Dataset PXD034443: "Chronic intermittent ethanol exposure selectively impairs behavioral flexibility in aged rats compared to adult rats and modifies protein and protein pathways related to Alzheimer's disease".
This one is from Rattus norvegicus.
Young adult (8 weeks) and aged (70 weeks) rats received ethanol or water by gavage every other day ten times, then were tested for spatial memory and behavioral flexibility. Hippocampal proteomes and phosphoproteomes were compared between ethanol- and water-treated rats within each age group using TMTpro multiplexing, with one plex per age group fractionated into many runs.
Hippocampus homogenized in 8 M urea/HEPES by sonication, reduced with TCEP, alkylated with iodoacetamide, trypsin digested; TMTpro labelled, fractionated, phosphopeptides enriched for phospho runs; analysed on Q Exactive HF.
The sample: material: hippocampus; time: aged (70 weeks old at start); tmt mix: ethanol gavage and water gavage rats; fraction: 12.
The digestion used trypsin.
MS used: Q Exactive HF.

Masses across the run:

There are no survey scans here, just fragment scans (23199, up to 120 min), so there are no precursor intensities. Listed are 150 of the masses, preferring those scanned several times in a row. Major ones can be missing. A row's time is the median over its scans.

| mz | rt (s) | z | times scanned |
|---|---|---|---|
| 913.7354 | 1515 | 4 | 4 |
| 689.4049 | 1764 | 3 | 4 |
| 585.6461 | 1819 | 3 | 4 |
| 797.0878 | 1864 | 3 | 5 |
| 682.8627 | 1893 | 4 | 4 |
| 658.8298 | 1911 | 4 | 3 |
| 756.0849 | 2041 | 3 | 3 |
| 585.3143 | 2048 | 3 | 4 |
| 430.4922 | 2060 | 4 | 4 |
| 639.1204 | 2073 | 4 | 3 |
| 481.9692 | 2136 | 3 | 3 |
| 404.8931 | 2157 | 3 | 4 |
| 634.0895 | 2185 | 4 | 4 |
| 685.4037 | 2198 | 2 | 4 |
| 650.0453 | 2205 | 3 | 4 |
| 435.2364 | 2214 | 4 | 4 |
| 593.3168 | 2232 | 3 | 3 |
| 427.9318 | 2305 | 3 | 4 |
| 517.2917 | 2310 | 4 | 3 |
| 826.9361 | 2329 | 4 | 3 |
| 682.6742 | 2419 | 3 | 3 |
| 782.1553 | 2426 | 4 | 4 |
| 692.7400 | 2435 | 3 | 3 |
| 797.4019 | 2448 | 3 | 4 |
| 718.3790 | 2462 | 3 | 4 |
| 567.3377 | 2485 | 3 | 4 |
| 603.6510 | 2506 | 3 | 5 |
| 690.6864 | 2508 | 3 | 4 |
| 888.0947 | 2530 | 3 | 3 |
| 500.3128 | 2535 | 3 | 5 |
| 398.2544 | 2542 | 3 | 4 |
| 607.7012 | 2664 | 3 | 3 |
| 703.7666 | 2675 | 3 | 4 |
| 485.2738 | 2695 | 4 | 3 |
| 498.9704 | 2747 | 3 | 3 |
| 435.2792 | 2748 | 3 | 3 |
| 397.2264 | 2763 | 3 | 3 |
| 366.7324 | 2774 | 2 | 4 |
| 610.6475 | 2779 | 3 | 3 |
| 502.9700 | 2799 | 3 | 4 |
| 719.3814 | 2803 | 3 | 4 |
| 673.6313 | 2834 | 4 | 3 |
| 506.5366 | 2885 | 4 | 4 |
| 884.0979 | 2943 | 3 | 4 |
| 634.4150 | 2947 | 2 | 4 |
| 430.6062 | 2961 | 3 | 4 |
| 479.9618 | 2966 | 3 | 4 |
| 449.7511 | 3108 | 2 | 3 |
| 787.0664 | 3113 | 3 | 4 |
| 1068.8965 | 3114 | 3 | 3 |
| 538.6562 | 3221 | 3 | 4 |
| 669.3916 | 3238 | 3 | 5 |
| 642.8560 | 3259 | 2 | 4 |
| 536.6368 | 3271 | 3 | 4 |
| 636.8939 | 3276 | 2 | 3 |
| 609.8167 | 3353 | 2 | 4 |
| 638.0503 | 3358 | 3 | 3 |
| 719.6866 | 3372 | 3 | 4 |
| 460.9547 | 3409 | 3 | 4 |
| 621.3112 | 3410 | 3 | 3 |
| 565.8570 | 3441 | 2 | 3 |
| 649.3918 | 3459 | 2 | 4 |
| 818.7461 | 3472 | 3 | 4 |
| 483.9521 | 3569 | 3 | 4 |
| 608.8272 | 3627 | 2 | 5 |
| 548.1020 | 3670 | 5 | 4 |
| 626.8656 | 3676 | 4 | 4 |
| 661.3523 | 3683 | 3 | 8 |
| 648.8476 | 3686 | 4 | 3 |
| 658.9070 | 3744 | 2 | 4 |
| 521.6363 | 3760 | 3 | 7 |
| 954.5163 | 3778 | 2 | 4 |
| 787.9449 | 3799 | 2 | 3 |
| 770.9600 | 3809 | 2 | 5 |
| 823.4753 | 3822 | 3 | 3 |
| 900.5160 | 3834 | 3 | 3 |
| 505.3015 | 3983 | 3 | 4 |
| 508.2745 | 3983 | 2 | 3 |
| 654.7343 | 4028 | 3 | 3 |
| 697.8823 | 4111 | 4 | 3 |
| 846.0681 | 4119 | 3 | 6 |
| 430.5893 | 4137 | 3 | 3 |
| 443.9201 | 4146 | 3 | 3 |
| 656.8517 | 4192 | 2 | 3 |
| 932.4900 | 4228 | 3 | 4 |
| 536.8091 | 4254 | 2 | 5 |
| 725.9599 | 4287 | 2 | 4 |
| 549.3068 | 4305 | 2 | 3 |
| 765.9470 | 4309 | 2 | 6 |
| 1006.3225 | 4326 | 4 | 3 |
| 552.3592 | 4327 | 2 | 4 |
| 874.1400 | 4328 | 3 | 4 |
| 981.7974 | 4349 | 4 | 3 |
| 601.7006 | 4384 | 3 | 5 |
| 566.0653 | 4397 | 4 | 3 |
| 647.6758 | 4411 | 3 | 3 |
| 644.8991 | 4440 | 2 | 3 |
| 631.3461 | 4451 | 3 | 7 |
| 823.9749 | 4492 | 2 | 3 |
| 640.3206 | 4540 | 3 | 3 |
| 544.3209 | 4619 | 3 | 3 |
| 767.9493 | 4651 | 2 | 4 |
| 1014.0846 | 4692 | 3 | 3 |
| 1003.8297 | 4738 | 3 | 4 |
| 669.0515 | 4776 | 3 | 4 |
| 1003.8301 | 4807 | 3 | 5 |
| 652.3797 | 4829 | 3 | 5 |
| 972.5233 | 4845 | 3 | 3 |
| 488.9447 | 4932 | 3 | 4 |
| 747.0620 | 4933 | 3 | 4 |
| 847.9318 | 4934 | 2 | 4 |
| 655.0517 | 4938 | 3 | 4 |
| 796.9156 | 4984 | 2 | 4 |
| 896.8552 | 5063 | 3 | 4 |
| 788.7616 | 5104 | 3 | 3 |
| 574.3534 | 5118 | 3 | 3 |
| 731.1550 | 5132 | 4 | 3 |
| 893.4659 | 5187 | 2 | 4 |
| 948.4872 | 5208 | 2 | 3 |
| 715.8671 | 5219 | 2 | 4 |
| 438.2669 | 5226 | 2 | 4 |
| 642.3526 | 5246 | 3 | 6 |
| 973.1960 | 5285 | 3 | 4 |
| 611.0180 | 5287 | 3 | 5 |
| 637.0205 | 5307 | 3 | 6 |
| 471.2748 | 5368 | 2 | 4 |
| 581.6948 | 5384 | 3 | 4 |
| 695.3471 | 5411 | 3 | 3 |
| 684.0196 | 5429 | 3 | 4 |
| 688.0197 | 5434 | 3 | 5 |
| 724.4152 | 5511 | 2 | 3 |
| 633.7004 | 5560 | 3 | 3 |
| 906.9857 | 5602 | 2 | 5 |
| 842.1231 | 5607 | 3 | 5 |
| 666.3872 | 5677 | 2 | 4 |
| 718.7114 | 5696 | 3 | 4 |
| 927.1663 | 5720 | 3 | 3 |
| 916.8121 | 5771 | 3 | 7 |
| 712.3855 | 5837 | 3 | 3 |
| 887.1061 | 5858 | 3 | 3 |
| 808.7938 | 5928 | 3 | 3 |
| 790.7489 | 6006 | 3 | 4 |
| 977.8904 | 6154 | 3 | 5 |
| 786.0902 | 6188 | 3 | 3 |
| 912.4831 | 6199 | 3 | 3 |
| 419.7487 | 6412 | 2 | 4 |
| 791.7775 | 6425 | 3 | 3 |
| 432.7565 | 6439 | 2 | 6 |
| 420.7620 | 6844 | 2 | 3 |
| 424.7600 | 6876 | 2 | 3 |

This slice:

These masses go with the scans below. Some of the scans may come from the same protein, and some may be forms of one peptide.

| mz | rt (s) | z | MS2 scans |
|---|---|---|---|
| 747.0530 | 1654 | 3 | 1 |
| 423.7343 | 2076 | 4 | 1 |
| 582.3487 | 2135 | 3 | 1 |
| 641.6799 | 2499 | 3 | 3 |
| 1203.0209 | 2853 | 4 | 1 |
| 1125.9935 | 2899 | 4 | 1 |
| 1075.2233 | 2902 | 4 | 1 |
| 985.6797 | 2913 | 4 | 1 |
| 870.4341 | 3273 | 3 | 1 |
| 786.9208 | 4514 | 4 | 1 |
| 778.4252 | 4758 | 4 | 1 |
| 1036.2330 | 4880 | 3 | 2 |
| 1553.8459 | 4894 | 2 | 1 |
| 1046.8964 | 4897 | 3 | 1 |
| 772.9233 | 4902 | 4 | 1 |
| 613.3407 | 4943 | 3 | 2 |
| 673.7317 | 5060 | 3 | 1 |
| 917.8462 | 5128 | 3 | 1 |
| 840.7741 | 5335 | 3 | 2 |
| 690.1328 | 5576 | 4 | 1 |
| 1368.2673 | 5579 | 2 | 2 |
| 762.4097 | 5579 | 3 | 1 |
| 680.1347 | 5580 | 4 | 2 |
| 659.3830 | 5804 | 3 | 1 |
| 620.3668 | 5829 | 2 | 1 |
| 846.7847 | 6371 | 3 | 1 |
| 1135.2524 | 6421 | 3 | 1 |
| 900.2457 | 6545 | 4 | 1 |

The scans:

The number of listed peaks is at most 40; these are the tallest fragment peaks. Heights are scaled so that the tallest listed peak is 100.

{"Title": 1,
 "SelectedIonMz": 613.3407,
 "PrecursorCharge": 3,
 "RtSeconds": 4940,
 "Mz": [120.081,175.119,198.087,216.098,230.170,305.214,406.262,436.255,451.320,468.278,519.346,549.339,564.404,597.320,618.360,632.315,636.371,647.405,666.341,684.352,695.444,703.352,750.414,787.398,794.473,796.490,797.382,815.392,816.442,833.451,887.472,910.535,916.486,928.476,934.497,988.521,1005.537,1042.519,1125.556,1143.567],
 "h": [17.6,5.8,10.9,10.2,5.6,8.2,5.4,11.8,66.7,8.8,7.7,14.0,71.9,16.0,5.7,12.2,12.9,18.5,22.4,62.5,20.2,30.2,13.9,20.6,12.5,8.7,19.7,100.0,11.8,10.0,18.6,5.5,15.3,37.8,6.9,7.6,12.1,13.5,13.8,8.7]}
What each peak is:
y1 451.320
y2 564.404
y3 695.444
y4 796.490
y5 910.535
b1 468.278
b2 597.320
b3 684.352
b4 815.392
b5 928.476
b6 1042.519
b7 1143.567
b3-H2O 666.341
b4-H2O 797.382
b7-H2O 1125.556
a4 787.398
internal NT-H2O 198.087
internal NT 216.098
tag ion 305.214
Candidate: [TMTpro]-YESMINTMLK[TMTpro], probability 0.99
Protein: ARFGEF family member 3 (Arfgef3, A0A8I5ZMK5)

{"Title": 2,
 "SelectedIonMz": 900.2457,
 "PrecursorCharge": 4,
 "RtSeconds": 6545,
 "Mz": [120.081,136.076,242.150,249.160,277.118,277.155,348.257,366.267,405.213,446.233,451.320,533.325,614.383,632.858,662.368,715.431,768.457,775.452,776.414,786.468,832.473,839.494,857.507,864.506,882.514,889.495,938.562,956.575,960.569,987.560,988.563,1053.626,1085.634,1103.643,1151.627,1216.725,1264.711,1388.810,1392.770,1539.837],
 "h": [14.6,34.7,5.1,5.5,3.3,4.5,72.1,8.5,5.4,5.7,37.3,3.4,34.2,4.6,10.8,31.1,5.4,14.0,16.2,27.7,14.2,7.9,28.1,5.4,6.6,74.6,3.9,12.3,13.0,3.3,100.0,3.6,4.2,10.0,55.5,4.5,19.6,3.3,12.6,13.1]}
What each peak is:
y1 451.320
y2 614.383
y3 715.431
y4 786.468
y5 857.507
y6 956.575
y7 1103.643
y8 1216.725
y10 1388.810
b2 533.325
b3 662.368
b4 775.452
b5 832.473
b6 889.495
b7 988.563
b8 1151.627
b9 1264.711
b10 1392.770
b11 1539.837
y4-H2O 768.457
y5-H2O 839.494
y6-H2O 938.562
y7-H2O 1085.634
a7 960.569
internal LQ 242.150
internal YL-CO 249.160
internal FE 277.118
internal YL 277.155
internal YLQ 405.213
imm. F 120.081
imm. Y 136.076
Candidate: [TMTpro]-LDELGGVYLQFEEGLELTALFVAATYK[TMTpro], probability 0.99
Protein: Dolichyl-diphosphooligosaccharide--protein glycosyltransferase subunit 2 (Rpn2, P25235)

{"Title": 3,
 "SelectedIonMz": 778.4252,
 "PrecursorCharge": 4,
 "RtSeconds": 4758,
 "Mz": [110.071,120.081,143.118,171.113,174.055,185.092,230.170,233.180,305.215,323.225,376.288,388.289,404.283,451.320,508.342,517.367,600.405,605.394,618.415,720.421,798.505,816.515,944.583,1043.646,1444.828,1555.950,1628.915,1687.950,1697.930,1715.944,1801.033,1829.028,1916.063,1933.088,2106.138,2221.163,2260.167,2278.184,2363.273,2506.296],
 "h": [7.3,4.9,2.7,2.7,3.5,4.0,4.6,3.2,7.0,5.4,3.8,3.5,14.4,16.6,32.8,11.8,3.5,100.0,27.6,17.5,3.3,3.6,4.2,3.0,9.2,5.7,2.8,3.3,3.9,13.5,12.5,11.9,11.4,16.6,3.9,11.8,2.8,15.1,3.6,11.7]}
What each peak is:
y1 451.320
y2 508.342
y3 605.394
y4 720.421
b1 404.283
b2 517.367
b3 618.415
b5 816.515
b6 944.583
b7 1043.646
b10 1444.828
b12 1628.915
b13 1715.944
b14 1829.028
b15 1916.063
b16 2106.138
b17 2221.163
b18 2278.184
b20 2506.296
b3-H2O 600.405
b5-H2O 798.505
b13-H2O 1697.930
b18-H2O 2260.167
a1 376.288
a13 1687.950
a14 1801.033
internal GL-CO 143.118
internal GL 171.113
internal PS 185.092
tag ion 305.215
Candidate: [TMTpro]-VLTPTQVMNRPSSISW[Trp->Kynurenin]DGLDPGK[TMTpro], probability 0.90
Protein: Phosphatidylethanolamine-binding protein 1 (Pebp1, P31044)

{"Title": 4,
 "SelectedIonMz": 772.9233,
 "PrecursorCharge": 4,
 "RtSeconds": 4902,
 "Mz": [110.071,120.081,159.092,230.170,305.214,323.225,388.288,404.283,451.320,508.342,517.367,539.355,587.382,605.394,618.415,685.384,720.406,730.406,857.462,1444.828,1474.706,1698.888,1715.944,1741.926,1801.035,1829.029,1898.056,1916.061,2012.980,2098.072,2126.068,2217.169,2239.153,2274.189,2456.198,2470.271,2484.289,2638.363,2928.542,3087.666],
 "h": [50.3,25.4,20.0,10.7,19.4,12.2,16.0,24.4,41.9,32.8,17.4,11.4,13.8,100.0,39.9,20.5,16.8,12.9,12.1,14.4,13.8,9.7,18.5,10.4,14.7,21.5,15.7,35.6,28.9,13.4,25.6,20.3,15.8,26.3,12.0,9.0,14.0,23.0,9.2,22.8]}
Relative to scan 3, this peptide measures about 22.01 Da lighter. The peaks in common include that scan's b3, b10, b13, b14, b15, y1, y2 and y3. Moved by the same mass: that scan's b20 to 2484.289.
What each peak is:
y1 451.320
y2 508.342
y3 605.394
b1 404.283
b2 517.367
b3 618.415
b10 1444.828
b13 1715.944
b14 1829.029
b15 1916.061
b17 2217.169
b18 2274.189
b20 2484.289
b22 2638.363
y3-H2O 587.382
y4-NH3 685.384
b15-H2O 1898.056
a14 1801.035
imm. W 159.092
tag ion 305.214
Candidate: [TMTpro]-VLTPTQVMNRPSSISWDGLD[Dehydrated]PGK[TMTpro], probability 0.60; else [TMTpro]-VLTPTQVMNRPSSISWD[Dehydrated]GLDPGK[TMTpro], probability 0.15; else [TMTpro]-VLTPTQVMNRPSSIS[Dehydrated]WDGLDPGK[TMTpro], probability 0.10
Protein: Phosphatidylethanolamine-binding protein 1 (Pebp1, P31044)

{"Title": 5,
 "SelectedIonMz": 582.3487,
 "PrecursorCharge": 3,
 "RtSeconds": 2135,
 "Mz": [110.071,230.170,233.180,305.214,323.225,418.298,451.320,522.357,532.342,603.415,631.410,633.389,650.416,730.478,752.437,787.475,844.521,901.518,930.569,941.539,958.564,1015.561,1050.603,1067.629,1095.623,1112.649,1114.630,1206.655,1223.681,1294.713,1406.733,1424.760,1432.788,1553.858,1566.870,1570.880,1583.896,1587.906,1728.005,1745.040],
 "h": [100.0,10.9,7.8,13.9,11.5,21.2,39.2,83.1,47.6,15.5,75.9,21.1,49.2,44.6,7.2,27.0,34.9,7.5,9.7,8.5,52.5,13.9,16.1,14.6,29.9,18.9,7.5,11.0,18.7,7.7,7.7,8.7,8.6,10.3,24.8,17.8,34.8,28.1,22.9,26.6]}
What each peak is:
y1 451.320
y2 522.357
y3 650.416
y4 787.475
y5 901.518
y6 1015.561
y7 1114.630
b1 418.298
b2 532.342
b3 631.410
b4 730.478
b5 844.521
b6 958.564
b7 1095.623
b8 1223.681
b9 1294.713
y3-NH3 633.389
b6-NH3 941.539
b8-NH3 1206.655
a3 603.415
a6 930.569
a7 1067.629
precursor 1745.040
imm. H 110.071
tag ion 305.214
Candidate: [TMTpro]-INVVNNHQAK[TMTpro], probability 0.99
Protein: Polymerase delta-interacting protein 3 (Poldip3, A6HT84)

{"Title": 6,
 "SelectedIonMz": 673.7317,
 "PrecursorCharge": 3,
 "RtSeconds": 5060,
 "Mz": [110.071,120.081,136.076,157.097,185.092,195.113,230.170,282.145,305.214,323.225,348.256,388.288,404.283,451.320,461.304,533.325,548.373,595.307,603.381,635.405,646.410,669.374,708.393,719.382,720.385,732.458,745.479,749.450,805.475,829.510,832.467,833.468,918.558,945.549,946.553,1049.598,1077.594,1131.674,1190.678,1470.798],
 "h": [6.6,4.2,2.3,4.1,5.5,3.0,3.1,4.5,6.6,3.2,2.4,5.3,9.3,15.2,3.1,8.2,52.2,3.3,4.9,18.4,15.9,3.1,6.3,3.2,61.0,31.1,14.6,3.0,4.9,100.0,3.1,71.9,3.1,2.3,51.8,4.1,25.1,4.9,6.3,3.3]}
What each peak is:
y1 451.320
y2 548.373
y3 635.405
y4 732.458
y5 829.510
b1 404.283
b2 461.304
b5 720.385
b6 833.468
b7 946.553
b8 1077.594
b9 1190.678
a6 805.475
a7 918.558
a8 1049.598
internal PS-CO 157.097
internal PS 185.092
internal PP 195.113
internal PPS 282.145
tag ion 305.214
Candidate: [TMTpro]-VGSGDILMLPPSPK[TMTpro], probability 0.99
Protein: ARFGEF family member 3 (Arfgef3, A0A8I5ZMK5)

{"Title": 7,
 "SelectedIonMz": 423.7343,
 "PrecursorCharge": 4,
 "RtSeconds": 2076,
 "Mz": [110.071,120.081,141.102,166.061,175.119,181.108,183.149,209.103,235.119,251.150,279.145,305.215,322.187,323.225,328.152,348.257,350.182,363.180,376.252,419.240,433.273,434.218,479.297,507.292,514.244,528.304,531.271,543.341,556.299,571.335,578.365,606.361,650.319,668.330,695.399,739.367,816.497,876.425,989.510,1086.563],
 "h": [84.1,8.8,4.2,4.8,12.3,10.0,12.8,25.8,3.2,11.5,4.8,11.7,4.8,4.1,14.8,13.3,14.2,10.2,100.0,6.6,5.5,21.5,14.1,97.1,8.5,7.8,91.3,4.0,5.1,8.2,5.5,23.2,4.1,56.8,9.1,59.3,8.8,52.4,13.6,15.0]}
What each peak is:
y1 175.119
y3 363.180
y4 434.218
y5 531.271
y6 668.330
y7 739.367
y8 876.425
y9 989.510
y10 1086.563
b1 376.252
b2 507.292
b3 606.361
b5 816.497
y5-NH3 514.244
a1 348.257
a2 479.297
a3 578.365
internal HA-CO 181.108
internal HA 209.103
internal HP 235.119
internal LH 251.150
internal LHA 322.187
internal PLHA 419.240
internal PLHAH 556.299
imm. H 110.071
tag ion 305.215
Candidate: [TMTpro]-AMVPLHAHPAGMR, probability 0.99
Protein: Polymerase delta-interacting protein 3 (Poldip3, A6HT84)

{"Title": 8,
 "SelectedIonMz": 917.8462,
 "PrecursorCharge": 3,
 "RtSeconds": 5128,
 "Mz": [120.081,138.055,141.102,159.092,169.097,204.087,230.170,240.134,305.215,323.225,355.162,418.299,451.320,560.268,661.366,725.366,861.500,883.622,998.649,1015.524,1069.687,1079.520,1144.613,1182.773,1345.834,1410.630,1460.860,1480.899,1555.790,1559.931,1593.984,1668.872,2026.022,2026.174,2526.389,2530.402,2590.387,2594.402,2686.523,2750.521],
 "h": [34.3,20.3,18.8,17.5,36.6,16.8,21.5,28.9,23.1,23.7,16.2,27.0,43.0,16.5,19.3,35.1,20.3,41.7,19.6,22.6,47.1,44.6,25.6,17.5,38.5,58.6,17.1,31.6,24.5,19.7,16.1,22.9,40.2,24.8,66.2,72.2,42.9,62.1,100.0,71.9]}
What each peak is:
y1 451.320
y2 883.622
y3 998.649
y4 1069.687
y5 1182.773
y6 1345.834
y7 1460.860
y8 1559.931
b1 418.299
b3 725.366
b6 1079.520
b3-CH4SO 661.366
b6-CH4SO 1015.524
internal PQE 355.162
tag ion 305.215
Candidate: [TMTpro]-LM[Oxidation]C[Carbamidomethyl]PQEIVDYIADK[TMTpro]K[TMTpro], probability 0.99
Protein: Acyl carrier protein (Ndufab1, A6I8V9)

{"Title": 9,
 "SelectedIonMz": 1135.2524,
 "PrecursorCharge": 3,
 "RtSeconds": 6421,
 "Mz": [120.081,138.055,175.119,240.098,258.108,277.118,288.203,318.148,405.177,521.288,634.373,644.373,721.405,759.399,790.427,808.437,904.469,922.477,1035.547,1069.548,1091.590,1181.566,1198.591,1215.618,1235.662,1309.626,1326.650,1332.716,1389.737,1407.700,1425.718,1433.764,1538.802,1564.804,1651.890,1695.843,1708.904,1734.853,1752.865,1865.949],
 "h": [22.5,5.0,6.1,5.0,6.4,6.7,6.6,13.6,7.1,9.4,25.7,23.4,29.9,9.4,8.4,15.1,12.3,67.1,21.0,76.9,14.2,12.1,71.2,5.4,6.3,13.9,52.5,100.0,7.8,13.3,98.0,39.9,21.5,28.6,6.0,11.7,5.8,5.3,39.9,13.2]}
What each peak is:
y1 175.119
y2 288.203
y5 644.373
y6 759.399
y8 1035.547
y10 1235.662
y11 1332.716
y12 1433.764
y13 1564.804
y14 1695.843
y15 1752.865
y16 1865.949
b2 521.288
b3 634.373
b4 721.405
b5 808.437
b6 922.477
b7 1069.548
b8 1198.591
b9 1326.650
b10 1425.718
b11 1538.802
b12 1651.890
b13 1708.904
y15-H2O 1734.853
b5-H2O 790.427
b6-H2O 904.469
b8-NH3 1181.566
b9-NH3 1309.626
b10-H2O 1407.700
internal EQ-H2O 240.098
internal EQ 258.108
internal FE 277.118
internal FEQ 405.177
imm. F 120.081
Candidate: [TMTpro]-SELSSNFEQVILGMMTPTVLYDVQELR, probability 0.99
Protein: Annexin A4 (Anxa4, P55260)

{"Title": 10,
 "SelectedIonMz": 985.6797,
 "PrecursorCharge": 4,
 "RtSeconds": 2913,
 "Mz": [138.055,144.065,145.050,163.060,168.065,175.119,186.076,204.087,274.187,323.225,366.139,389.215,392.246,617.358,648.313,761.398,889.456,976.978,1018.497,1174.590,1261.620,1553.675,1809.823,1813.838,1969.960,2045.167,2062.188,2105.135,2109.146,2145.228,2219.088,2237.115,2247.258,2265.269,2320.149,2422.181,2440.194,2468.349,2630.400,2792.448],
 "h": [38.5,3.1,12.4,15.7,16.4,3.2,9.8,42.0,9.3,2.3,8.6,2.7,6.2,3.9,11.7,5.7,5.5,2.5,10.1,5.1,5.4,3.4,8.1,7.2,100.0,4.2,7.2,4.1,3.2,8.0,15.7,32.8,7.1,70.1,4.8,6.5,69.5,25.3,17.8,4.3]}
What each peak is:
y1 175.119
y2 274.187
y3 389.215
y5 648.313
y6 761.398
y7 889.456
y8 1018.497
y10 1174.590
y11 1261.620
b1 392.246
b3 617.358
ox HexNAc fragment 138.055
ox HexNAc fragment 144.065
ox HexNAc-2H2O 168.065
ox HexNAc-H2O 186.076
ox HexNAc 204.087
ox HexHexNAc 366.139
Y0 2237.115
Y1 2440.194
Candidate: [TMTpro]-SPQSN[Glycan:HexNAc2Hex8]GTSGVEQIC[Carbamidomethyl]VDVR, probability 0.90
Protein: Neuronal membrane glycoprotein M6-b (Gpm6b, Q9JJK1)

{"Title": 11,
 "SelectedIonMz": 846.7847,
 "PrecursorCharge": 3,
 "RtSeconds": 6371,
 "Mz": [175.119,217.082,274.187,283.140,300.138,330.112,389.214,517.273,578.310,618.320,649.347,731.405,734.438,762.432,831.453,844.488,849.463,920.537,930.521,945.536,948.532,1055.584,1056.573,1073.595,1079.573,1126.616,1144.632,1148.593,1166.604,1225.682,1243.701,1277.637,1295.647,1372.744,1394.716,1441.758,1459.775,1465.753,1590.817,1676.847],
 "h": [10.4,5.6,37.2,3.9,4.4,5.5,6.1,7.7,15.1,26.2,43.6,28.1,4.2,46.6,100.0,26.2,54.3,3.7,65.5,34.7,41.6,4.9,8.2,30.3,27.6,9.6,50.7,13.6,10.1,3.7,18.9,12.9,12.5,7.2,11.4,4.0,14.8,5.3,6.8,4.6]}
What each peak is:
y1 175.119
y2 274.187
y3 389.214
y4 517.273
y5 618.320
y6 731.405
y7 844.488
y8 945.536
y9 1073.595
y10 1144.632
y11 1243.701
y12 1372.744
y13 1459.775
y14 1590.817
b3 578.310
b4 649.347
b5 762.432
b6 849.463
b7 948.532
b8 1079.573
b9 1166.604
b10 1295.647
b11 1394.716
b12 1465.753
y9-H2O 1055.584
y9-NH3 1056.573
y10-H2O 1126.616
y11-H2O 1225.682
y13-H2O 1441.758
b6-H2O 831.453
b7-H2O 930.521
b9-H2O 1148.593
b10-H2O 1277.637
b14-H2O 1676.847
a5 734.438
a7 920.537
internal SE 217.082
Candidate: [TMTpro]-TGDAISVMSEVAQTLLTQDVR, probability 0.99
Protein: 1-acyl-sn-glycerol-3-phosphate acyltransferase (Agpat1, F7EQT9)

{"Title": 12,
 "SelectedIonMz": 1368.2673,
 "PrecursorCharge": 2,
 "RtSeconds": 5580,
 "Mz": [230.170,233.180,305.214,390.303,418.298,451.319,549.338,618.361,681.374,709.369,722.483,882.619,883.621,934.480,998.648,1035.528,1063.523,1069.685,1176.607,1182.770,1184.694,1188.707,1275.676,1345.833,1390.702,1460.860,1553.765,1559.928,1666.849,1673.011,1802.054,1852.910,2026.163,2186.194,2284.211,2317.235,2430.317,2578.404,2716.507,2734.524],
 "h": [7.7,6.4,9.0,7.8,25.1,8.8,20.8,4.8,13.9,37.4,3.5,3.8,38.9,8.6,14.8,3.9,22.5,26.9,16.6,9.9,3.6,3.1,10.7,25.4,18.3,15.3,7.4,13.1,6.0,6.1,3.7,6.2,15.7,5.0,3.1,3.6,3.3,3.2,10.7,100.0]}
Compared with scan 8, this peptide measures about 16.00 Da lighter. Shared peaks include that scan's y1, y2, y3, y4, y5, y6, y7 and y8. Shifted by that mass: that scan's b3 to 709.369, b6 to 1063.523.
What each peak is:
y1 451.319
y2 883.621
y3 998.648
y4 1069.685
y5 1182.770
y6 1345.833
y7 1460.860
y8 1559.928
y9 1673.011
y10 1802.054
b1 418.298
b2 549.338
b3 709.369
b5 934.480
b6 1063.523
b7 1176.607
b8 1275.676
b9 1390.702
b10 1553.765
b11 1666.849
b13 1852.910
a1 390.303
a3 681.374
a6 1035.528
tag ion 305.214
Candidate: [TMTpro]-LMC[Carbamidomethyl]PQEIVDYIADK[TMTpro]K[TMTpro], probability 0.99
Protein: Acyl carrier protein (Ndufab1, A6I8V9)

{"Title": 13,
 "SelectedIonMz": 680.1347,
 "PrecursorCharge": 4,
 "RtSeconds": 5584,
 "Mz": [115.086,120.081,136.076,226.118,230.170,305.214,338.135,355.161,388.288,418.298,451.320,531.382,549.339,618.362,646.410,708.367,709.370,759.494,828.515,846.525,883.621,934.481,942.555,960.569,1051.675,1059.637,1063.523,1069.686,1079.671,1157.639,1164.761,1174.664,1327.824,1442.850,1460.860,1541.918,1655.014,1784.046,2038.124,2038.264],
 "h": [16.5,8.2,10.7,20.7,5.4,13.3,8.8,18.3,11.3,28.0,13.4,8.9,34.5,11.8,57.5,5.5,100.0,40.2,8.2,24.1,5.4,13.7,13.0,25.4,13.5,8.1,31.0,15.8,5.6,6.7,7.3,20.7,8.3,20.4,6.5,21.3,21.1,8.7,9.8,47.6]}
What each peak is: -
Candidate: no reliable match

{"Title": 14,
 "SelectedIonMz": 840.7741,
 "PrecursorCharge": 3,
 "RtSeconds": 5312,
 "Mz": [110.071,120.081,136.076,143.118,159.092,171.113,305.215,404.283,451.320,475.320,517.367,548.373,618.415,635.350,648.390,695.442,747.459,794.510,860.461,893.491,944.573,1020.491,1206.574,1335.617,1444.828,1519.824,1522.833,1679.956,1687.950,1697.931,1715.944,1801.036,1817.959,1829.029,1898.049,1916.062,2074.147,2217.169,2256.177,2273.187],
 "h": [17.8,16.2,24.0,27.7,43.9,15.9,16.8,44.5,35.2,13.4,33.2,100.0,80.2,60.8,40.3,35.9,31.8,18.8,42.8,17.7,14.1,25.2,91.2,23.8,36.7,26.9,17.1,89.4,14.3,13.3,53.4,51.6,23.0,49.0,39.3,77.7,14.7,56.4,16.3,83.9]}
Relative to scan 3, this peptide measures about 590.37 Da lighter. Recurring here: that scan's b1, b2, b3, b6, b10, b13, b14 and b15.
What each peak is:
b1 404.283
b2 517.367
b3 618.415
b6 944.573
b10 1444.828
b13 1715.944
b14 1829.029
b15 1916.062
b17 2217.169
b13-H2O 1697.931
b15-H2O 1898.049
b18-H2O 2256.177
a13 1687.950
a14 1801.036
imm. W 159.092
tag ion 305.215
Candidate: [TMTpro]-VLTPTQVMNRPSSISWDGLD, probability 0.85
Protein: Phosphatidylethanolamine-binding protein 1 (Pebp1, P31044)

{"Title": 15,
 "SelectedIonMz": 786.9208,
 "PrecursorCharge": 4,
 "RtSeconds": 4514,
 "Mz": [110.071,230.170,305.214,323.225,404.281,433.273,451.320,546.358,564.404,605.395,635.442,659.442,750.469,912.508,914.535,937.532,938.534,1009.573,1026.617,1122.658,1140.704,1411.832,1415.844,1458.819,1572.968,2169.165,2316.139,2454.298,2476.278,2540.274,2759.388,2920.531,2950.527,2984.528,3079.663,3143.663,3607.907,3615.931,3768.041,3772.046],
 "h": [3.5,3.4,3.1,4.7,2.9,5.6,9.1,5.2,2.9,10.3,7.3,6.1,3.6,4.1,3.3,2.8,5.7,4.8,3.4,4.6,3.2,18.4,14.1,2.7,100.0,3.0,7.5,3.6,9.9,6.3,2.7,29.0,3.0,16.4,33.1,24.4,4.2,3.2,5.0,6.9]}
What each peak is:
y1 451.320
y3 605.395
b1 404.281
b20 2540.274
b7-NH3 1026.617
b20-CH4SO 2476.278
tag ion 305.214
Candidate: [TMTpro]-VLTPTQVM[Oxidation]NRPSSISWDGLDPGK[TMTpro] with a sodium ion in place of a proton (+21.982 Da) (unlocalised), probability 0.25; else [TMTpro]-VLTPTQVMNRPSSISW[Oxidation]DGLDPGK[TMTpro] and a sodium ion in place of a proton (+21.982 Da), position not fixed by the fragments, probability 0.15
Protein: Phosphatidylethanolamine-binding protein 1 (Pebp1, P31044), if the peptide is right

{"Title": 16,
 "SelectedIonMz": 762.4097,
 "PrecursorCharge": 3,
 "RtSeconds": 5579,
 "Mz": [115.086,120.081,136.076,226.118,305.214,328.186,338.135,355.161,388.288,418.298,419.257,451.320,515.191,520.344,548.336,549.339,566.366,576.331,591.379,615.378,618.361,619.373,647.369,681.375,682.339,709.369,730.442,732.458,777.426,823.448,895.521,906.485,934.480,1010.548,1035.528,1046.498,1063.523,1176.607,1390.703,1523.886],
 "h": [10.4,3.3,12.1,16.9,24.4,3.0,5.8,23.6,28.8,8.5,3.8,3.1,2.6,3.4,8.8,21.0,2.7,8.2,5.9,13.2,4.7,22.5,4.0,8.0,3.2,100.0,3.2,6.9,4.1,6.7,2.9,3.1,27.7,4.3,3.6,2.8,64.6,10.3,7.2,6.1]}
Against scan 12, this peptide measures about 450.31 Da lighter. Shared peaks include scan 12's b1, b2, b3, b5, b6, b7, b9 and y1. Shifted by that mass: that scan's y3 to 548.336 (y2 here), y4 to 619.373 (y3 here), y5 to 732.458 (y4 here), y6 to 895.521 (y5 here), y7 to 1010.548 (y6 here).
What each peak is:
y1 451.320
y2 548.336
y3 619.373
y4 732.458
y5 895.521
y6 1010.548
b1 418.298
b2 549.339
b3 709.369
b5 934.480
b6 1063.523
b7 1176.607
b9 1390.703
b6-NH3 1046.498
a3 681.375
a5 906.485
a6 1035.528
internal PQ 226.118
internal IVD 328.186
internal PQE 355.161
internal C[Carbamidomethyl]PQE 515.191
internal PQEIVD 682.339
imm. Y 136.076
tag ion 305.214
Candidate: [TMTpro]-LMC[Carbamidomethyl]PQEIVDYIAD[Dehydrated]K[TMTpro], probability 0.90
Protein: Acyl carrier protein (Ndufab1, A6I8V9)

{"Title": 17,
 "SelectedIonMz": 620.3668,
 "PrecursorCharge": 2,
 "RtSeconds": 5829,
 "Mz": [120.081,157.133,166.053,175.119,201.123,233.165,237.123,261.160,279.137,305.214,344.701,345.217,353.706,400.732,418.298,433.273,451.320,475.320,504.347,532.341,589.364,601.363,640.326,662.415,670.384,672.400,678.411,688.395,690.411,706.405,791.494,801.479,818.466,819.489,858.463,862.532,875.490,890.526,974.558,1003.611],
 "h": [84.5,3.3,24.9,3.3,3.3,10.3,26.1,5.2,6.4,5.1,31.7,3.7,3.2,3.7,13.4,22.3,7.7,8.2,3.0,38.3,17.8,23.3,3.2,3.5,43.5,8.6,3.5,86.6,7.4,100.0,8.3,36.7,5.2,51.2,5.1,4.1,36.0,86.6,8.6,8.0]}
What each peak is:
y2 237.123
b2 433.273
b3 532.341
b5 706.405
b6 819.489
b7 890.526
b8 1003.611
b4-H2O 601.363
b5-H2O 688.395
b6-H2O 801.479
a3 504.347
a5 678.411
a6 791.494
a7 862.532
internal SL 201.123
internal LF-CO 233.165
internal LF 261.160
imm. F 120.081
tag ion 305.214
Candidate: [TMTpro]-GAVSSLALFA, probability 0.99
Protein: Microsomal glutathione S-transferase 3 (Mgst3, D4ADS4)

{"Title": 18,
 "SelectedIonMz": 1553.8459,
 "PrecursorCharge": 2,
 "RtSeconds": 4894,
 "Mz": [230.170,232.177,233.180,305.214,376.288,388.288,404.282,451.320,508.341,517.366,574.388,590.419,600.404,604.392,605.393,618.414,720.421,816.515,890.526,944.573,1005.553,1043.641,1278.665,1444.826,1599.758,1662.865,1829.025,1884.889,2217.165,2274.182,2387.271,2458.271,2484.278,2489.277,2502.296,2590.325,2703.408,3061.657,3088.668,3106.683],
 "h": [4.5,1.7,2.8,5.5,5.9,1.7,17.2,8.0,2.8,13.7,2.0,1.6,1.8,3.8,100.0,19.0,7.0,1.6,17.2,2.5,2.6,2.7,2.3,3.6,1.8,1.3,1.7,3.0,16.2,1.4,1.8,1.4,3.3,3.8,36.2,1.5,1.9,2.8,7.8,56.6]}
Relative to scan 3, the neutral mass is about 3.99 Da lighter. Shared peaks include that scan's b6, b7, b10, b14, y1, y2, y3 and y4. Shifted by that mass: that scan's b17 to 2217.165, b18 to 2274.182, b20 to 2502.296.
What each peak is:
y1 451.320
y2 508.341
y3 605.393
y4 720.421
y6 890.526
y7 1005.553
y9 1278.665
y13 1662.865
y20 2489.277
y21 2590.325
y22 2703.408
b1 404.282
b2 517.366
b3 618.414
b5 816.515
b6 944.573
b7 1043.641
b10 1444.826
b14 1829.025
b17 2217.165
b18 2274.182
b19 2387.271
b20 2502.296
b3-H2O 600.404
b20-H2O 2484.278
a1 376.288
a3 590.419
precursor 3106.683
tag ion 305.214
Candidate: [TMTpro]-VLTPTQVMNRPSSISWDGLDPGK[TMTpro], probability 0.99
Protein: Phosphatidylethanolamine-binding protein 1 (Pebp1, P31044)

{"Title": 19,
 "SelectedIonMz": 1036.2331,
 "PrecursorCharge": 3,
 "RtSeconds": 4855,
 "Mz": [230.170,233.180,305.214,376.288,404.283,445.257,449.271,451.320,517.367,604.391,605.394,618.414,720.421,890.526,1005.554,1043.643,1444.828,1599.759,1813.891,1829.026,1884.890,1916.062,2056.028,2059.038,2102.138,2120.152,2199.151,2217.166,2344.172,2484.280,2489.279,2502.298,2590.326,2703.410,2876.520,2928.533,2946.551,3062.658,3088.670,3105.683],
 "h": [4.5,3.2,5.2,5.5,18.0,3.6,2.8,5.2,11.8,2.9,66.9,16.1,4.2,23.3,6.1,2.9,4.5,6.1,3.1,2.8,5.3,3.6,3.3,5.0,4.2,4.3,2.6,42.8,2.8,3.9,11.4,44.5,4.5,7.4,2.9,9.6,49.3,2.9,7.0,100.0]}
The same neutral mass as scan 18, at another charge. The peaks in common include scan 18's y1, y3, y4, y6, y7, y20, y21 and y22.
What each peak is:
y1 451.320
y3 605.394
y4 720.421
y6 890.526
y7 1005.554
y20 2489.279
y21 2590.326
y22 2703.410
b1 404.283
b2 517.367
b3 618.414
b7 1043.643
b10 1444.828
b14 1829.026
b15 1916.062
b16 2102.138
b17 2217.166
b20 2502.298
b17-H2O 2199.151
b20-H2O 2484.280
a1 376.288
tag ion 305.214
Candidate: [TMTpro]-VLTPTQVMNRPSSISWDGLDPGK[TMTpro], probability 0.99
Protein: Phosphatidylethanolamine-binding protein 1 (Pebp1, P31044)

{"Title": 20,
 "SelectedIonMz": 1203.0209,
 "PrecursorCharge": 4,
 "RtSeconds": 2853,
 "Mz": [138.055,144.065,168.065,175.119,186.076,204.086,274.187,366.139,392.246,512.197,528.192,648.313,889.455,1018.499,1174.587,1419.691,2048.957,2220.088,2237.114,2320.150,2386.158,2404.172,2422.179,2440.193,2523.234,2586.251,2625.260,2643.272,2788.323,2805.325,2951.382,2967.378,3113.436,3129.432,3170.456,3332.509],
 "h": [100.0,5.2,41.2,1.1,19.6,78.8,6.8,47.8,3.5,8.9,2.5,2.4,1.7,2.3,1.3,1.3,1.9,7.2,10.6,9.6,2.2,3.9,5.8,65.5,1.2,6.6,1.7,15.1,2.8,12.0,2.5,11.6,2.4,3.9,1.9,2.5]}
What each peak is:
y1 175.119
y2 274.187
y5 648.313
y7 889.455
y8 1018.499
y10 1174.587
y13 1419.691
b1 392.246
ox HexNAc fragment 138.055
ox HexNAc fragment 144.065
ox HexNAc-2H2O 168.065
ox HexNAc-H2O 186.076
ox HexNAc 204.086
ox HexHexNAc 366.139
ox HexHexNAcFuc 512.197
ox Hex2HexNAc 528.192
Y0 2237.114
Y1 2440.193
Y1+Fuc 2586.251
Y2 2643.272
Y3 2805.325
Y4 2967.378
Y5 3129.432
Candidate: [TMTpro]-SPQSNGTSGVEQIC[Carbamidomethyl]VDVR with an N-glycan of about 2571 Da, composition not settled, taking the precursor as the M+1 isotope peak, probability 0.90
Protein: Neuronal membrane glycoprotein M6-b (Gpm6b, Q9JJK1)

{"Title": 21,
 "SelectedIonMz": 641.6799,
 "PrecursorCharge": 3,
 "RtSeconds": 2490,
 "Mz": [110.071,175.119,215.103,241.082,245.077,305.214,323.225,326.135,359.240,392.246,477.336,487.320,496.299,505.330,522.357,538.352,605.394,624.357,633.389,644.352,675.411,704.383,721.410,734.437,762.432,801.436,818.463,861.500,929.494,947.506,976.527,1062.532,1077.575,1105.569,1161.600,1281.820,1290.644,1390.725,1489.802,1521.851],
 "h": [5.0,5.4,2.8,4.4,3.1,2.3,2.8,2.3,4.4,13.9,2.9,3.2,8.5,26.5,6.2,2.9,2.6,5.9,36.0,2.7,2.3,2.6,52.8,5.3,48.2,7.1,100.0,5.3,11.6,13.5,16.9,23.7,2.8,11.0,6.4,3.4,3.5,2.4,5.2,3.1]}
What each peak is:
y1 175.119
y3 359.240
y4 496.299
y5 624.357
y6 721.410
y7 818.463
y8 947.506
y9 1062.532
y10 1161.600
y11 1290.644
b1 392.246
b2 505.330
b3 633.389
b4 762.432
b5 861.500
b6 976.527
b7 1105.569
y6-NH3 704.383
y7-NH3 801.436
y8-H2O 929.494
b2-H2O 487.320
a2 477.336
a3 605.394
a4 734.437
a7 1077.575
internal VD 215.103
internal DE 245.077
internal PPQHAL 644.352
imm. H 110.071
tag ion 305.214
Candidate: [TMTpro]-SLQEVDEPPQHALR, probability 0.99
Protein: Phosphatidylethanolamine-binding protein 1 (Pebp1, P31044)

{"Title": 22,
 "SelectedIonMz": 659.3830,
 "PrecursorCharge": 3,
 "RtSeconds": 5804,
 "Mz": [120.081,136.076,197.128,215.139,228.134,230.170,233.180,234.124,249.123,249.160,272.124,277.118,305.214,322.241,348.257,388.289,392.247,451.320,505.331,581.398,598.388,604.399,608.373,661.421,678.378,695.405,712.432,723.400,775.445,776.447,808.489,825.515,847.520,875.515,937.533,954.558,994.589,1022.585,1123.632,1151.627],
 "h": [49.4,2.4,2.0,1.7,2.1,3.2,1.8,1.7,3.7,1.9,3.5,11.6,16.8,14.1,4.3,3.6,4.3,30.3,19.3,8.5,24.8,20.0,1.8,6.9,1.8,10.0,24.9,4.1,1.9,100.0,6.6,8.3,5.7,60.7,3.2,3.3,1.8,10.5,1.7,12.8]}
What each peak is:
y1 451.320
y2 598.388
y3 712.432
y4 825.515
y5 954.558
b1 392.247
b2 505.331
b3 604.399
b4 661.421
b5 776.447
b6 875.515
b7 1022.585
b8 1151.627
y3-NH3 695.405
y4-NH3 808.489
y5-NH3 937.533
a6 847.520
a7 994.589
a8 1123.632
internal LN 228.134
internal FE-CO 249.123
internal VGD 272.124
internal FE 277.118
imm. F 120.081
tag ion 305.214
Candidate: [TMTpro]-SLVGDVFELNFK[TMTpro], probability 0.99
Protein: Dolichyl-diphosphooligosaccharide--protein glycosyltransferase subunit 2 (Rpn2, P25235)

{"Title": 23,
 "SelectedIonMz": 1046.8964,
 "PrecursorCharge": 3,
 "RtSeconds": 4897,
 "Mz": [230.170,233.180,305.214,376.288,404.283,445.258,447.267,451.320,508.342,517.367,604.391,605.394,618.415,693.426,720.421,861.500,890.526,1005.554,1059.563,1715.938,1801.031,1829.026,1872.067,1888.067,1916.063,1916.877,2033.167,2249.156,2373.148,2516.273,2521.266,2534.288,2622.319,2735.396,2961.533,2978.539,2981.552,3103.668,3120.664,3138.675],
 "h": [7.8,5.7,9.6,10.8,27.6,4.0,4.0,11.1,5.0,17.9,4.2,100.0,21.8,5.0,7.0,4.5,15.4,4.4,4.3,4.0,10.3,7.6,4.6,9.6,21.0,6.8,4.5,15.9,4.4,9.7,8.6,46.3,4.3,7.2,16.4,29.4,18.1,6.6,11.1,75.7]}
Relative to scan 19, this peptide measures about 31.99 Da heavier. Shared peaks include scan 19's b3, b14, b15, y1, y3, y4, y6 and y7. Moved by the same mass: scan 19's b17 to 2249.156, b20 to 2534.288, y20 to 2521.266, y21 to 2622.319, y22 to 2735.396.
What each peak is:
y1 451.320
y2 508.342
y3 605.394
y4 720.421
y6 890.526
y7 1005.554
y20 2521.266
y21 2622.319
y22 2735.396
b1 404.283
b2 517.367
b3 618.415
b13 1715.938
b14 1829.026
b15 1916.063
b17 2249.156
b20 2534.288
b20-H2O 2516.273
a1 376.288
a14 1801.031
a15 1888.067
precursor 3138.675
tag ion 305.214
Candidate: [TMTpro]-VLTPTQVMNRPSSISW[Dioxidation]DGLDPGK[TMTpro], probability 0.90
Protein: Phosphatidylethanolamine-binding protein 1 (Pebp1, P31044)

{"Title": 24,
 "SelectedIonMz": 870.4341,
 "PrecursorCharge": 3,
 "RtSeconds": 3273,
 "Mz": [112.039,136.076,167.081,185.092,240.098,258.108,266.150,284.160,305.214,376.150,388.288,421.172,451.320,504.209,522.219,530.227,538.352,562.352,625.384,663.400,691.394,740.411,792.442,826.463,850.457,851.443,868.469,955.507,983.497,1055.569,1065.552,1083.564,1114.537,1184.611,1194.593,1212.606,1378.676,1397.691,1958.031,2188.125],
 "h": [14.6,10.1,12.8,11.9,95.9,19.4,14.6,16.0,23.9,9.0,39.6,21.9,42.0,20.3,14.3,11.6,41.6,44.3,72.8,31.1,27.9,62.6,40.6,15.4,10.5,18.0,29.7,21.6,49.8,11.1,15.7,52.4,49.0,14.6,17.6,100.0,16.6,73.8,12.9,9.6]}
What each peak is:
y1 451.320
y2 538.352
y3 625.384
y4 740.411
y5 868.469
y6 983.497
y7 1114.537
y10 1397.691
b2 258.108
b3 421.172
b4 522.219
b6 1083.564
b7 1212.606
y5-H2O 850.457
y5-NH3 851.443
b2-H2O 240.098
b4-H2O 504.209
b6-H2O 1065.552
b7-H2O 1194.593
b9-H2O 1378.676
a6 1055.569
a7 1184.611
internal PS-H2O 167.081
internal PS 185.092
internal PSV-H2O 266.150
internal PSV 284.160
internal PSVMD 530.227
internal EK[TMTpro] 562.352
internal TEK[TMTpro] 663.400
internal EK[TMTpro]E 691.394
internal TEK[TMTpro]E 792.442
internal YTEK[TMTpro] 826.463
imm. Y 136.076
tag ion 305.214
Candidate: [Acetyl]-SQYTEK[TMTpro]EPSVMDQDSSK[TMTpro], probability 0.99
Protein: E3 ubiquitin-protein ligase Praja-2 (Pja2, Q63364)

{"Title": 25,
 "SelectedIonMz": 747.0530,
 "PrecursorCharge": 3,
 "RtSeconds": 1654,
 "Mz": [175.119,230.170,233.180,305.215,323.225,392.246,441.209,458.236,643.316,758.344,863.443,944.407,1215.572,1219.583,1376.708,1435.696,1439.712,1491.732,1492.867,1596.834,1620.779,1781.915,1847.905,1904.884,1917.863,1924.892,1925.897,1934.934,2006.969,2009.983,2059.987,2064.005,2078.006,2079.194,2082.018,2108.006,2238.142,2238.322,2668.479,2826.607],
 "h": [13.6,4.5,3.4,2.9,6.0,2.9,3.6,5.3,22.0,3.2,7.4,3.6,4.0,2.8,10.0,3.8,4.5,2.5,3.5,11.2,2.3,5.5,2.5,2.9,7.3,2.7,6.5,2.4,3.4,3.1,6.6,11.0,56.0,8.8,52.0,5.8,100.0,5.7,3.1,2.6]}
What each peak is:
y1 175.119
y4 458.236
y6 643.316
y7 758.344
y9 944.407
y10 1376.708
y11 1491.732
y12 1620.779
y14 1847.905
b1 392.246
b5 863.443
b9 1596.834
b11 1781.915
y4-NH3 441.209
tag ion 305.215
Candidate: [TMTpro]-SVQEDK[TMTpro]GEDGQPADR, probability 0.99
Protein: WD repeat domain 4 (Wdr4, D4A0Q3)

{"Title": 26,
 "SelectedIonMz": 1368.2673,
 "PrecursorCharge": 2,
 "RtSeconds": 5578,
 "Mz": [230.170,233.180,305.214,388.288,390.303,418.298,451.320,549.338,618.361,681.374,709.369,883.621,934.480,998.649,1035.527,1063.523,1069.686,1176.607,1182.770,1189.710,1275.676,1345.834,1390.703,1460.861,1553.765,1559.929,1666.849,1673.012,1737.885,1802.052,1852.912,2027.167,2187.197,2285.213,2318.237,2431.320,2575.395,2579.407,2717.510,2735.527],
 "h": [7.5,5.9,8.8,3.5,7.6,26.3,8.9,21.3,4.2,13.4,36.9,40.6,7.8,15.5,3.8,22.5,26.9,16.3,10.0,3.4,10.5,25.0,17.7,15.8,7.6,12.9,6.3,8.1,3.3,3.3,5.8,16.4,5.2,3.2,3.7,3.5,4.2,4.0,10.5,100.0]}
The same precursor as scan 12 and at about the same time. Shared peaks include scan 12's y3, y4, y5, y6, y7, y8, y9 and y10.
What each peak is:
y1 451.320
y2 883.621
y3 998.649
y4 1069.686
y5 1182.770
y6 1345.834
y7 1460.861
y8 1559.929
y9 1673.012
y10 1802.052
y12 2027.167
y13 2187.197
y14 2318.237
b1 418.298
b2 549.338
b3 709.369
b5 934.480
b6 1063.523
b7 1176.607
b8 1275.676
b9 1390.703
b10 1553.765
b11 1666.849
b12 1737.885
b13 1852.912
b14 2285.213
a1 390.303
a3 681.374
a6 1035.527
precursor 2735.527
tag ion 305.214
Candidate: [TMTpro]-LMC[Carbamidomethyl]PQEIVDYIADK[TMTpro]K[TMTpro], probability 0.99
Protein: Acyl carrier protein (Ndufab1, A6I8V9)

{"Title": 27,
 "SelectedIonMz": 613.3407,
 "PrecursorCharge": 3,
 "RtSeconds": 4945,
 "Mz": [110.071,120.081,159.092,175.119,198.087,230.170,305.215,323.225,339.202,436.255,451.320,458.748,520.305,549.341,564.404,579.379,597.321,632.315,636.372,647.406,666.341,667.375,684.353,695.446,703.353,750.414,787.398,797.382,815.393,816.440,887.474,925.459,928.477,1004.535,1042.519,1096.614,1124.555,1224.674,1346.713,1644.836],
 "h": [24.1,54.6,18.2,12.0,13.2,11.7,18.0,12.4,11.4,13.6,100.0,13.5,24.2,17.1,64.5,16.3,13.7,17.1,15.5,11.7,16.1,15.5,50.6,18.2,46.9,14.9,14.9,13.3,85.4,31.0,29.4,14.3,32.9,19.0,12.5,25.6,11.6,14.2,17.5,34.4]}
Same precursor as scan 1 and at about the same time. Shared peaks include that scan's b2, b3, b4, b5, b6, y1, y2 and y3.
What each peak is:
y1 451.320
y2 564.404
y3 695.446
b2 597.321
b3 684.353
b4 815.393
b5 928.477
b6 1042.519
y8-NH3 1224.674
b3-H2O 666.341
b4-H2O 797.382
a4 787.398
tag ion 305.215
Candidate: [TMTpro]-YESMINTMLK[TMTpro], probability 0.99
Protein: ARFGEF family member 3 (Arfgef3, A0A8I5ZMK5)

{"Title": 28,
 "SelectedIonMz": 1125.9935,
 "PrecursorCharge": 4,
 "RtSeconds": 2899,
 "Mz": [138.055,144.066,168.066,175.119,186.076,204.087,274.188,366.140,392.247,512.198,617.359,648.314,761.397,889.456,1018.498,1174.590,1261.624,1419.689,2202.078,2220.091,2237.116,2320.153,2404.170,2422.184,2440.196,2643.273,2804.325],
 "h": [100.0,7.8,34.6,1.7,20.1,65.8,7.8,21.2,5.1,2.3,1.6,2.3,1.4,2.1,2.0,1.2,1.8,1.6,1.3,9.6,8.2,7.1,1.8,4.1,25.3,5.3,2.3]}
What each peak is:
y1 175.119
y2 274.188
y5 648.314
y6 761.397
y7 889.456
y8 1018.498
y10 1174.590
y11 1261.624
y13 1419.689
b1 392.247
b3 617.359
ox HexNAc fragment 138.055
ox HexNAc fragment 144.066
ox HexNAc-2H2O 168.066
ox HexNAc-H2O 186.076
ox HexNAc 204.087
ox HexHexNAc 366.140
ox HexHexNAcFuc 512.198
Y0 2237.116
Y1 2440.196
Y2 2643.273
Candidate: [TMTpro]-SPQSNGTSGVEQIC[Carbamidomethyl]VDVR, glycosylated (about 2264 Da of glycan, composition uncertain), probability 0.90
Protein: Neuronal membrane glycoprotein M6-b (Gpm6b, Q9JJK1)

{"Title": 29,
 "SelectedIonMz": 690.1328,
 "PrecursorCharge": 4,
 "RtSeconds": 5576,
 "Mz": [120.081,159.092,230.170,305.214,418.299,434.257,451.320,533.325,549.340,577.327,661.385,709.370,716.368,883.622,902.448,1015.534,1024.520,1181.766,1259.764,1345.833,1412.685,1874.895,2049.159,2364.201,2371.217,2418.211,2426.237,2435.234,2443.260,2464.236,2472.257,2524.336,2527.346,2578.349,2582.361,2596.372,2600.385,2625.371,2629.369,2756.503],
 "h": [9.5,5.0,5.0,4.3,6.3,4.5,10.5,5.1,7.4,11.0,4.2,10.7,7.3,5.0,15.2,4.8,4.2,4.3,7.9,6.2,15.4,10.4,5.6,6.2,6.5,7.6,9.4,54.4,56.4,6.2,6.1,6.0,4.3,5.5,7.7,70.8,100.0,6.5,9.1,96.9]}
What each peak is:
y1 451.320
y2 883.622
y6 1345.833
y12 2049.159
b1 418.299
b2 549.340
b3 709.370
b9 1412.685
b13 1874.895
tag ion 305.214
Candidate: [TMTpro]-LMC[Carbamidomethyl]PQEIVDYIADK[TMTpro]K[TMTpro], carrying a sodium ion in place of a proton (+21.982 Da) at an undetermined site, probability 0.40
Protein: Acyl carrier protein (Ndufab1, A6I8V9), if the peptide is right

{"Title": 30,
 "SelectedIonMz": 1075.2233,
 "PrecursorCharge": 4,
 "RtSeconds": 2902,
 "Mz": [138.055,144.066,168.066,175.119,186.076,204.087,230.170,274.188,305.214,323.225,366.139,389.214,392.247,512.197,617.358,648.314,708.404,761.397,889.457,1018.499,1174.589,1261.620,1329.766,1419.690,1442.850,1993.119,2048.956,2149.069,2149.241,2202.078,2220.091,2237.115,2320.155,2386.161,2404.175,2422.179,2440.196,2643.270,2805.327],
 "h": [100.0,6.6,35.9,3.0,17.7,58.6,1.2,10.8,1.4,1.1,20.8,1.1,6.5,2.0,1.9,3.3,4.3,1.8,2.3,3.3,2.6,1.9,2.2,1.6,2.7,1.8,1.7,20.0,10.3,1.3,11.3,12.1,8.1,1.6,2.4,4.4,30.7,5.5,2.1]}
What each peak is:
y1 175.119
y2 274.188
y3 389.214
y5 648.314
y6 761.397
y7 889.457
y8 1018.499
y10 1174.589
y11 1261.620
y13 1419.690
b1 392.247
b3 617.358
ox HexNAc fragment 138.055
ox HexNAc fragment 144.066
ox HexNAc-2H2O 168.066
ox HexNAc-H2O 186.076
ox HexNAc 204.087
ox HexHexNAc 366.139
ox HexHexNAcFuc 512.197
Y0 2237.115
Y1 2440.196
Y2 2643.270
Y3 2805.327
tag ion 305.214
Candidate: [TMTpro]-SPQSNGTSGVEQIC[Carbamidomethyl]VDVR plus an N-glycan near 2061 Da; its composition is open, probability 0.90
Protein: Neuronal membrane glycoprotein M6-b (Gpm6b, Q9JJK1)

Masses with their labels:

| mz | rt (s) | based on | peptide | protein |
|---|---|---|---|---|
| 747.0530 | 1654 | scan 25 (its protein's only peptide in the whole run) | [TMTpro]-SVQEDK[TMTpro]GEDGQPADR | Wdr4 (rests on one peptide) |
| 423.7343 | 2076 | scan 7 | [TMTpro]-AMVPLHAHPAGMR | Poldip3 |
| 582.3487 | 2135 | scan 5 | [TMTpro]-INVVNNHQAK[TMTpro] | Poldip3 |
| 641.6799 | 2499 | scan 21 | [TMTpro]-SLQEVDEPPQHALR | Pebp1 |
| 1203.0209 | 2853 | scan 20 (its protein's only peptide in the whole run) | [TMTpro]-SPQSNGTSGVEQIC[Carbamidomethyl]VDVR carrying about 2571 Da of N-glycan of unsettled composition, taking the precursor as the M+1 isotope peak | Gpm6b (rests on one peptide) |
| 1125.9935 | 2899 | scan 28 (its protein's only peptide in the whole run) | [TMTpro]-SPQSNGTSGVEQIC[Carbamidomethyl]VDVR carrying about 2264 Da of N-glycan of unsettled composition | Gpm6b (rests on one peptide) |
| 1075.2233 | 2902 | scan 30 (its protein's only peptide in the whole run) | [TMTpro]-SPQSNGTSGVEQIC[Carbamidomethyl]VDVR with an N-glycan of about 2061 Da, composition not settled | Gpm6b (rests on one peptide) |
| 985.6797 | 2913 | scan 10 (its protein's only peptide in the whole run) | [TMTpro]-SPQSN[Glycan:HexNAc2Hex8]GTSGVEQIC[Carbamidomethyl]VDVR | Gpm6b (rests on one peptide) |
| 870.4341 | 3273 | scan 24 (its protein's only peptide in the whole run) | [Acetyl]-SQYTEK[TMTpro]EPSVMDQDSSK[TMTpro] | Pja2 (rests on one peptide) |
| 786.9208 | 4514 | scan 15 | [TMTpro]-VLTPTQVM[Oxidation]NRPSSISWDGLDPGK[TMTpro] + a sodium ion in place of a proton (+21.982 Da) (site open) (only a guess) | Pebp1, if the peptide is right |
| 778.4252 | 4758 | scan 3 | [TMTpro]-VLTPTQVMNRPSSISW[Trp->Kynurenin]DGLDPGK[TMTpro] | Pebp1 |
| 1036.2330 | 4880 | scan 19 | [TMTpro]-VLTPTQVMNRPSSISWDGLDPGK[TMTpro] | Pebp1 |
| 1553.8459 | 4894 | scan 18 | [TMTpro]-VLTPTQVMNRPSSISWDGLDPGK[TMTpro] | Pebp1 |
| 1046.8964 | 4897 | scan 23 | [TMTpro]-VLTPTQVMNRPSSISW[Dioxidation]DGLDPGK[TMTpro] | Pebp1 |
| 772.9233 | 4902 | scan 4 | [TMTpro]-VLTPTQVMNRPSSISWDGLD[Dehydrated]PGK[TMTpro] (site uncertain) | Pebp1 |
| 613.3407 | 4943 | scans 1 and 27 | [TMTpro]-YESMINTMLK[TMTpro] | Arfgef3 |
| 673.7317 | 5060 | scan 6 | [TMTpro]-VGSGDILMLPPSPK[TMTpro] | Arfgef3 |
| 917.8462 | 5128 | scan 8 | [TMTpro]-LM[Oxidation]C[Carbamidomethyl]PQEIVDYIADK[TMTpro]K[TMTpro] | Ndufab1 |
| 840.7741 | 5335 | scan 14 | [TMTpro]-VLTPTQVMNRPSSISWDGLD | Pebp1 |
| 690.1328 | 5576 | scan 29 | [TMTpro]-LMC[Carbamidomethyl]PQEIVDYIADK[TMTpro]K[TMTpro] + a sodium ion in place of a proton (+21.982 Da) (site open) (only a guess) | Ndufab1, if the peptide is right |
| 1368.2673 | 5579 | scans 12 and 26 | [TMTpro]-LMC[Carbamidomethyl]PQEIVDYIADK[TMTpro]K[TMTpro] | Ndufab1 |
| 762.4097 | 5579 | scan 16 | [TMTpro]-LMC[Carbamidomethyl]PQEIVDYIAD[Dehydrated]K[TMTpro] | Ndufab1 |
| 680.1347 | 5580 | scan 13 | unknown | - |
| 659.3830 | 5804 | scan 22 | [TMTpro]-SLVGDVFELNFK[TMTpro] | Rpn2 |
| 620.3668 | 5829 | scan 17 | [TMTpro]-GAVSSLALFA | Mgst3 |
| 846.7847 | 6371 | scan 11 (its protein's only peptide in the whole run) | [TMTpro]-TGDAISVMSEVAQTLLTQDVR | Agpat1 (rests on one peptide) |
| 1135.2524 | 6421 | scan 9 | [TMTpro]-SELSSNFEQVILGMMTPTVLYDVQELR | Anxa4 |
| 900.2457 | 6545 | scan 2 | [TMTpro]-LDELGGVYLQFEEGLELTALFVAATYK[TMTpro] | Rpn2 |

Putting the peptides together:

- Scans 1, 6 and 27: 2 peptides of ARFGEF family member 3 (Arfgef3, A0A8I5ZMK5). These scans cover residues 1550-1559 and 1974-1987 of its 2171 residues.
- Scans 2 and 22: 2 peptides of Dolichyl-diphosphooligosaccharide--protein glycosyltransferase subunit 2 (Rpn2, P25235). These scans cover residues 191-217 and 326-337 of its 631 residues.
- Scans 3, 4, 14, 18, 19, 21 and 23: 3 peptides of Phosphatidylethanolamine-binding protein 1 (Pebp1, P31044). These scans cover residues 13-26 and 40-62 of its 187 residues. Scan 15 may belong here too.
- Scans 5 and 7: 2 peptides of Polymerase delta-interacting protein 3 (Poldip3, A6HT84). These scans cover residues 156-178 of its 420 residues.
- Scans 8, 12, 16 and 26: 2 peptides of Acyl carrier protein (Ndufab1, A6I8V9). These scans cover residues 138-152 of its 156 residues. Scan 29 may belong here too.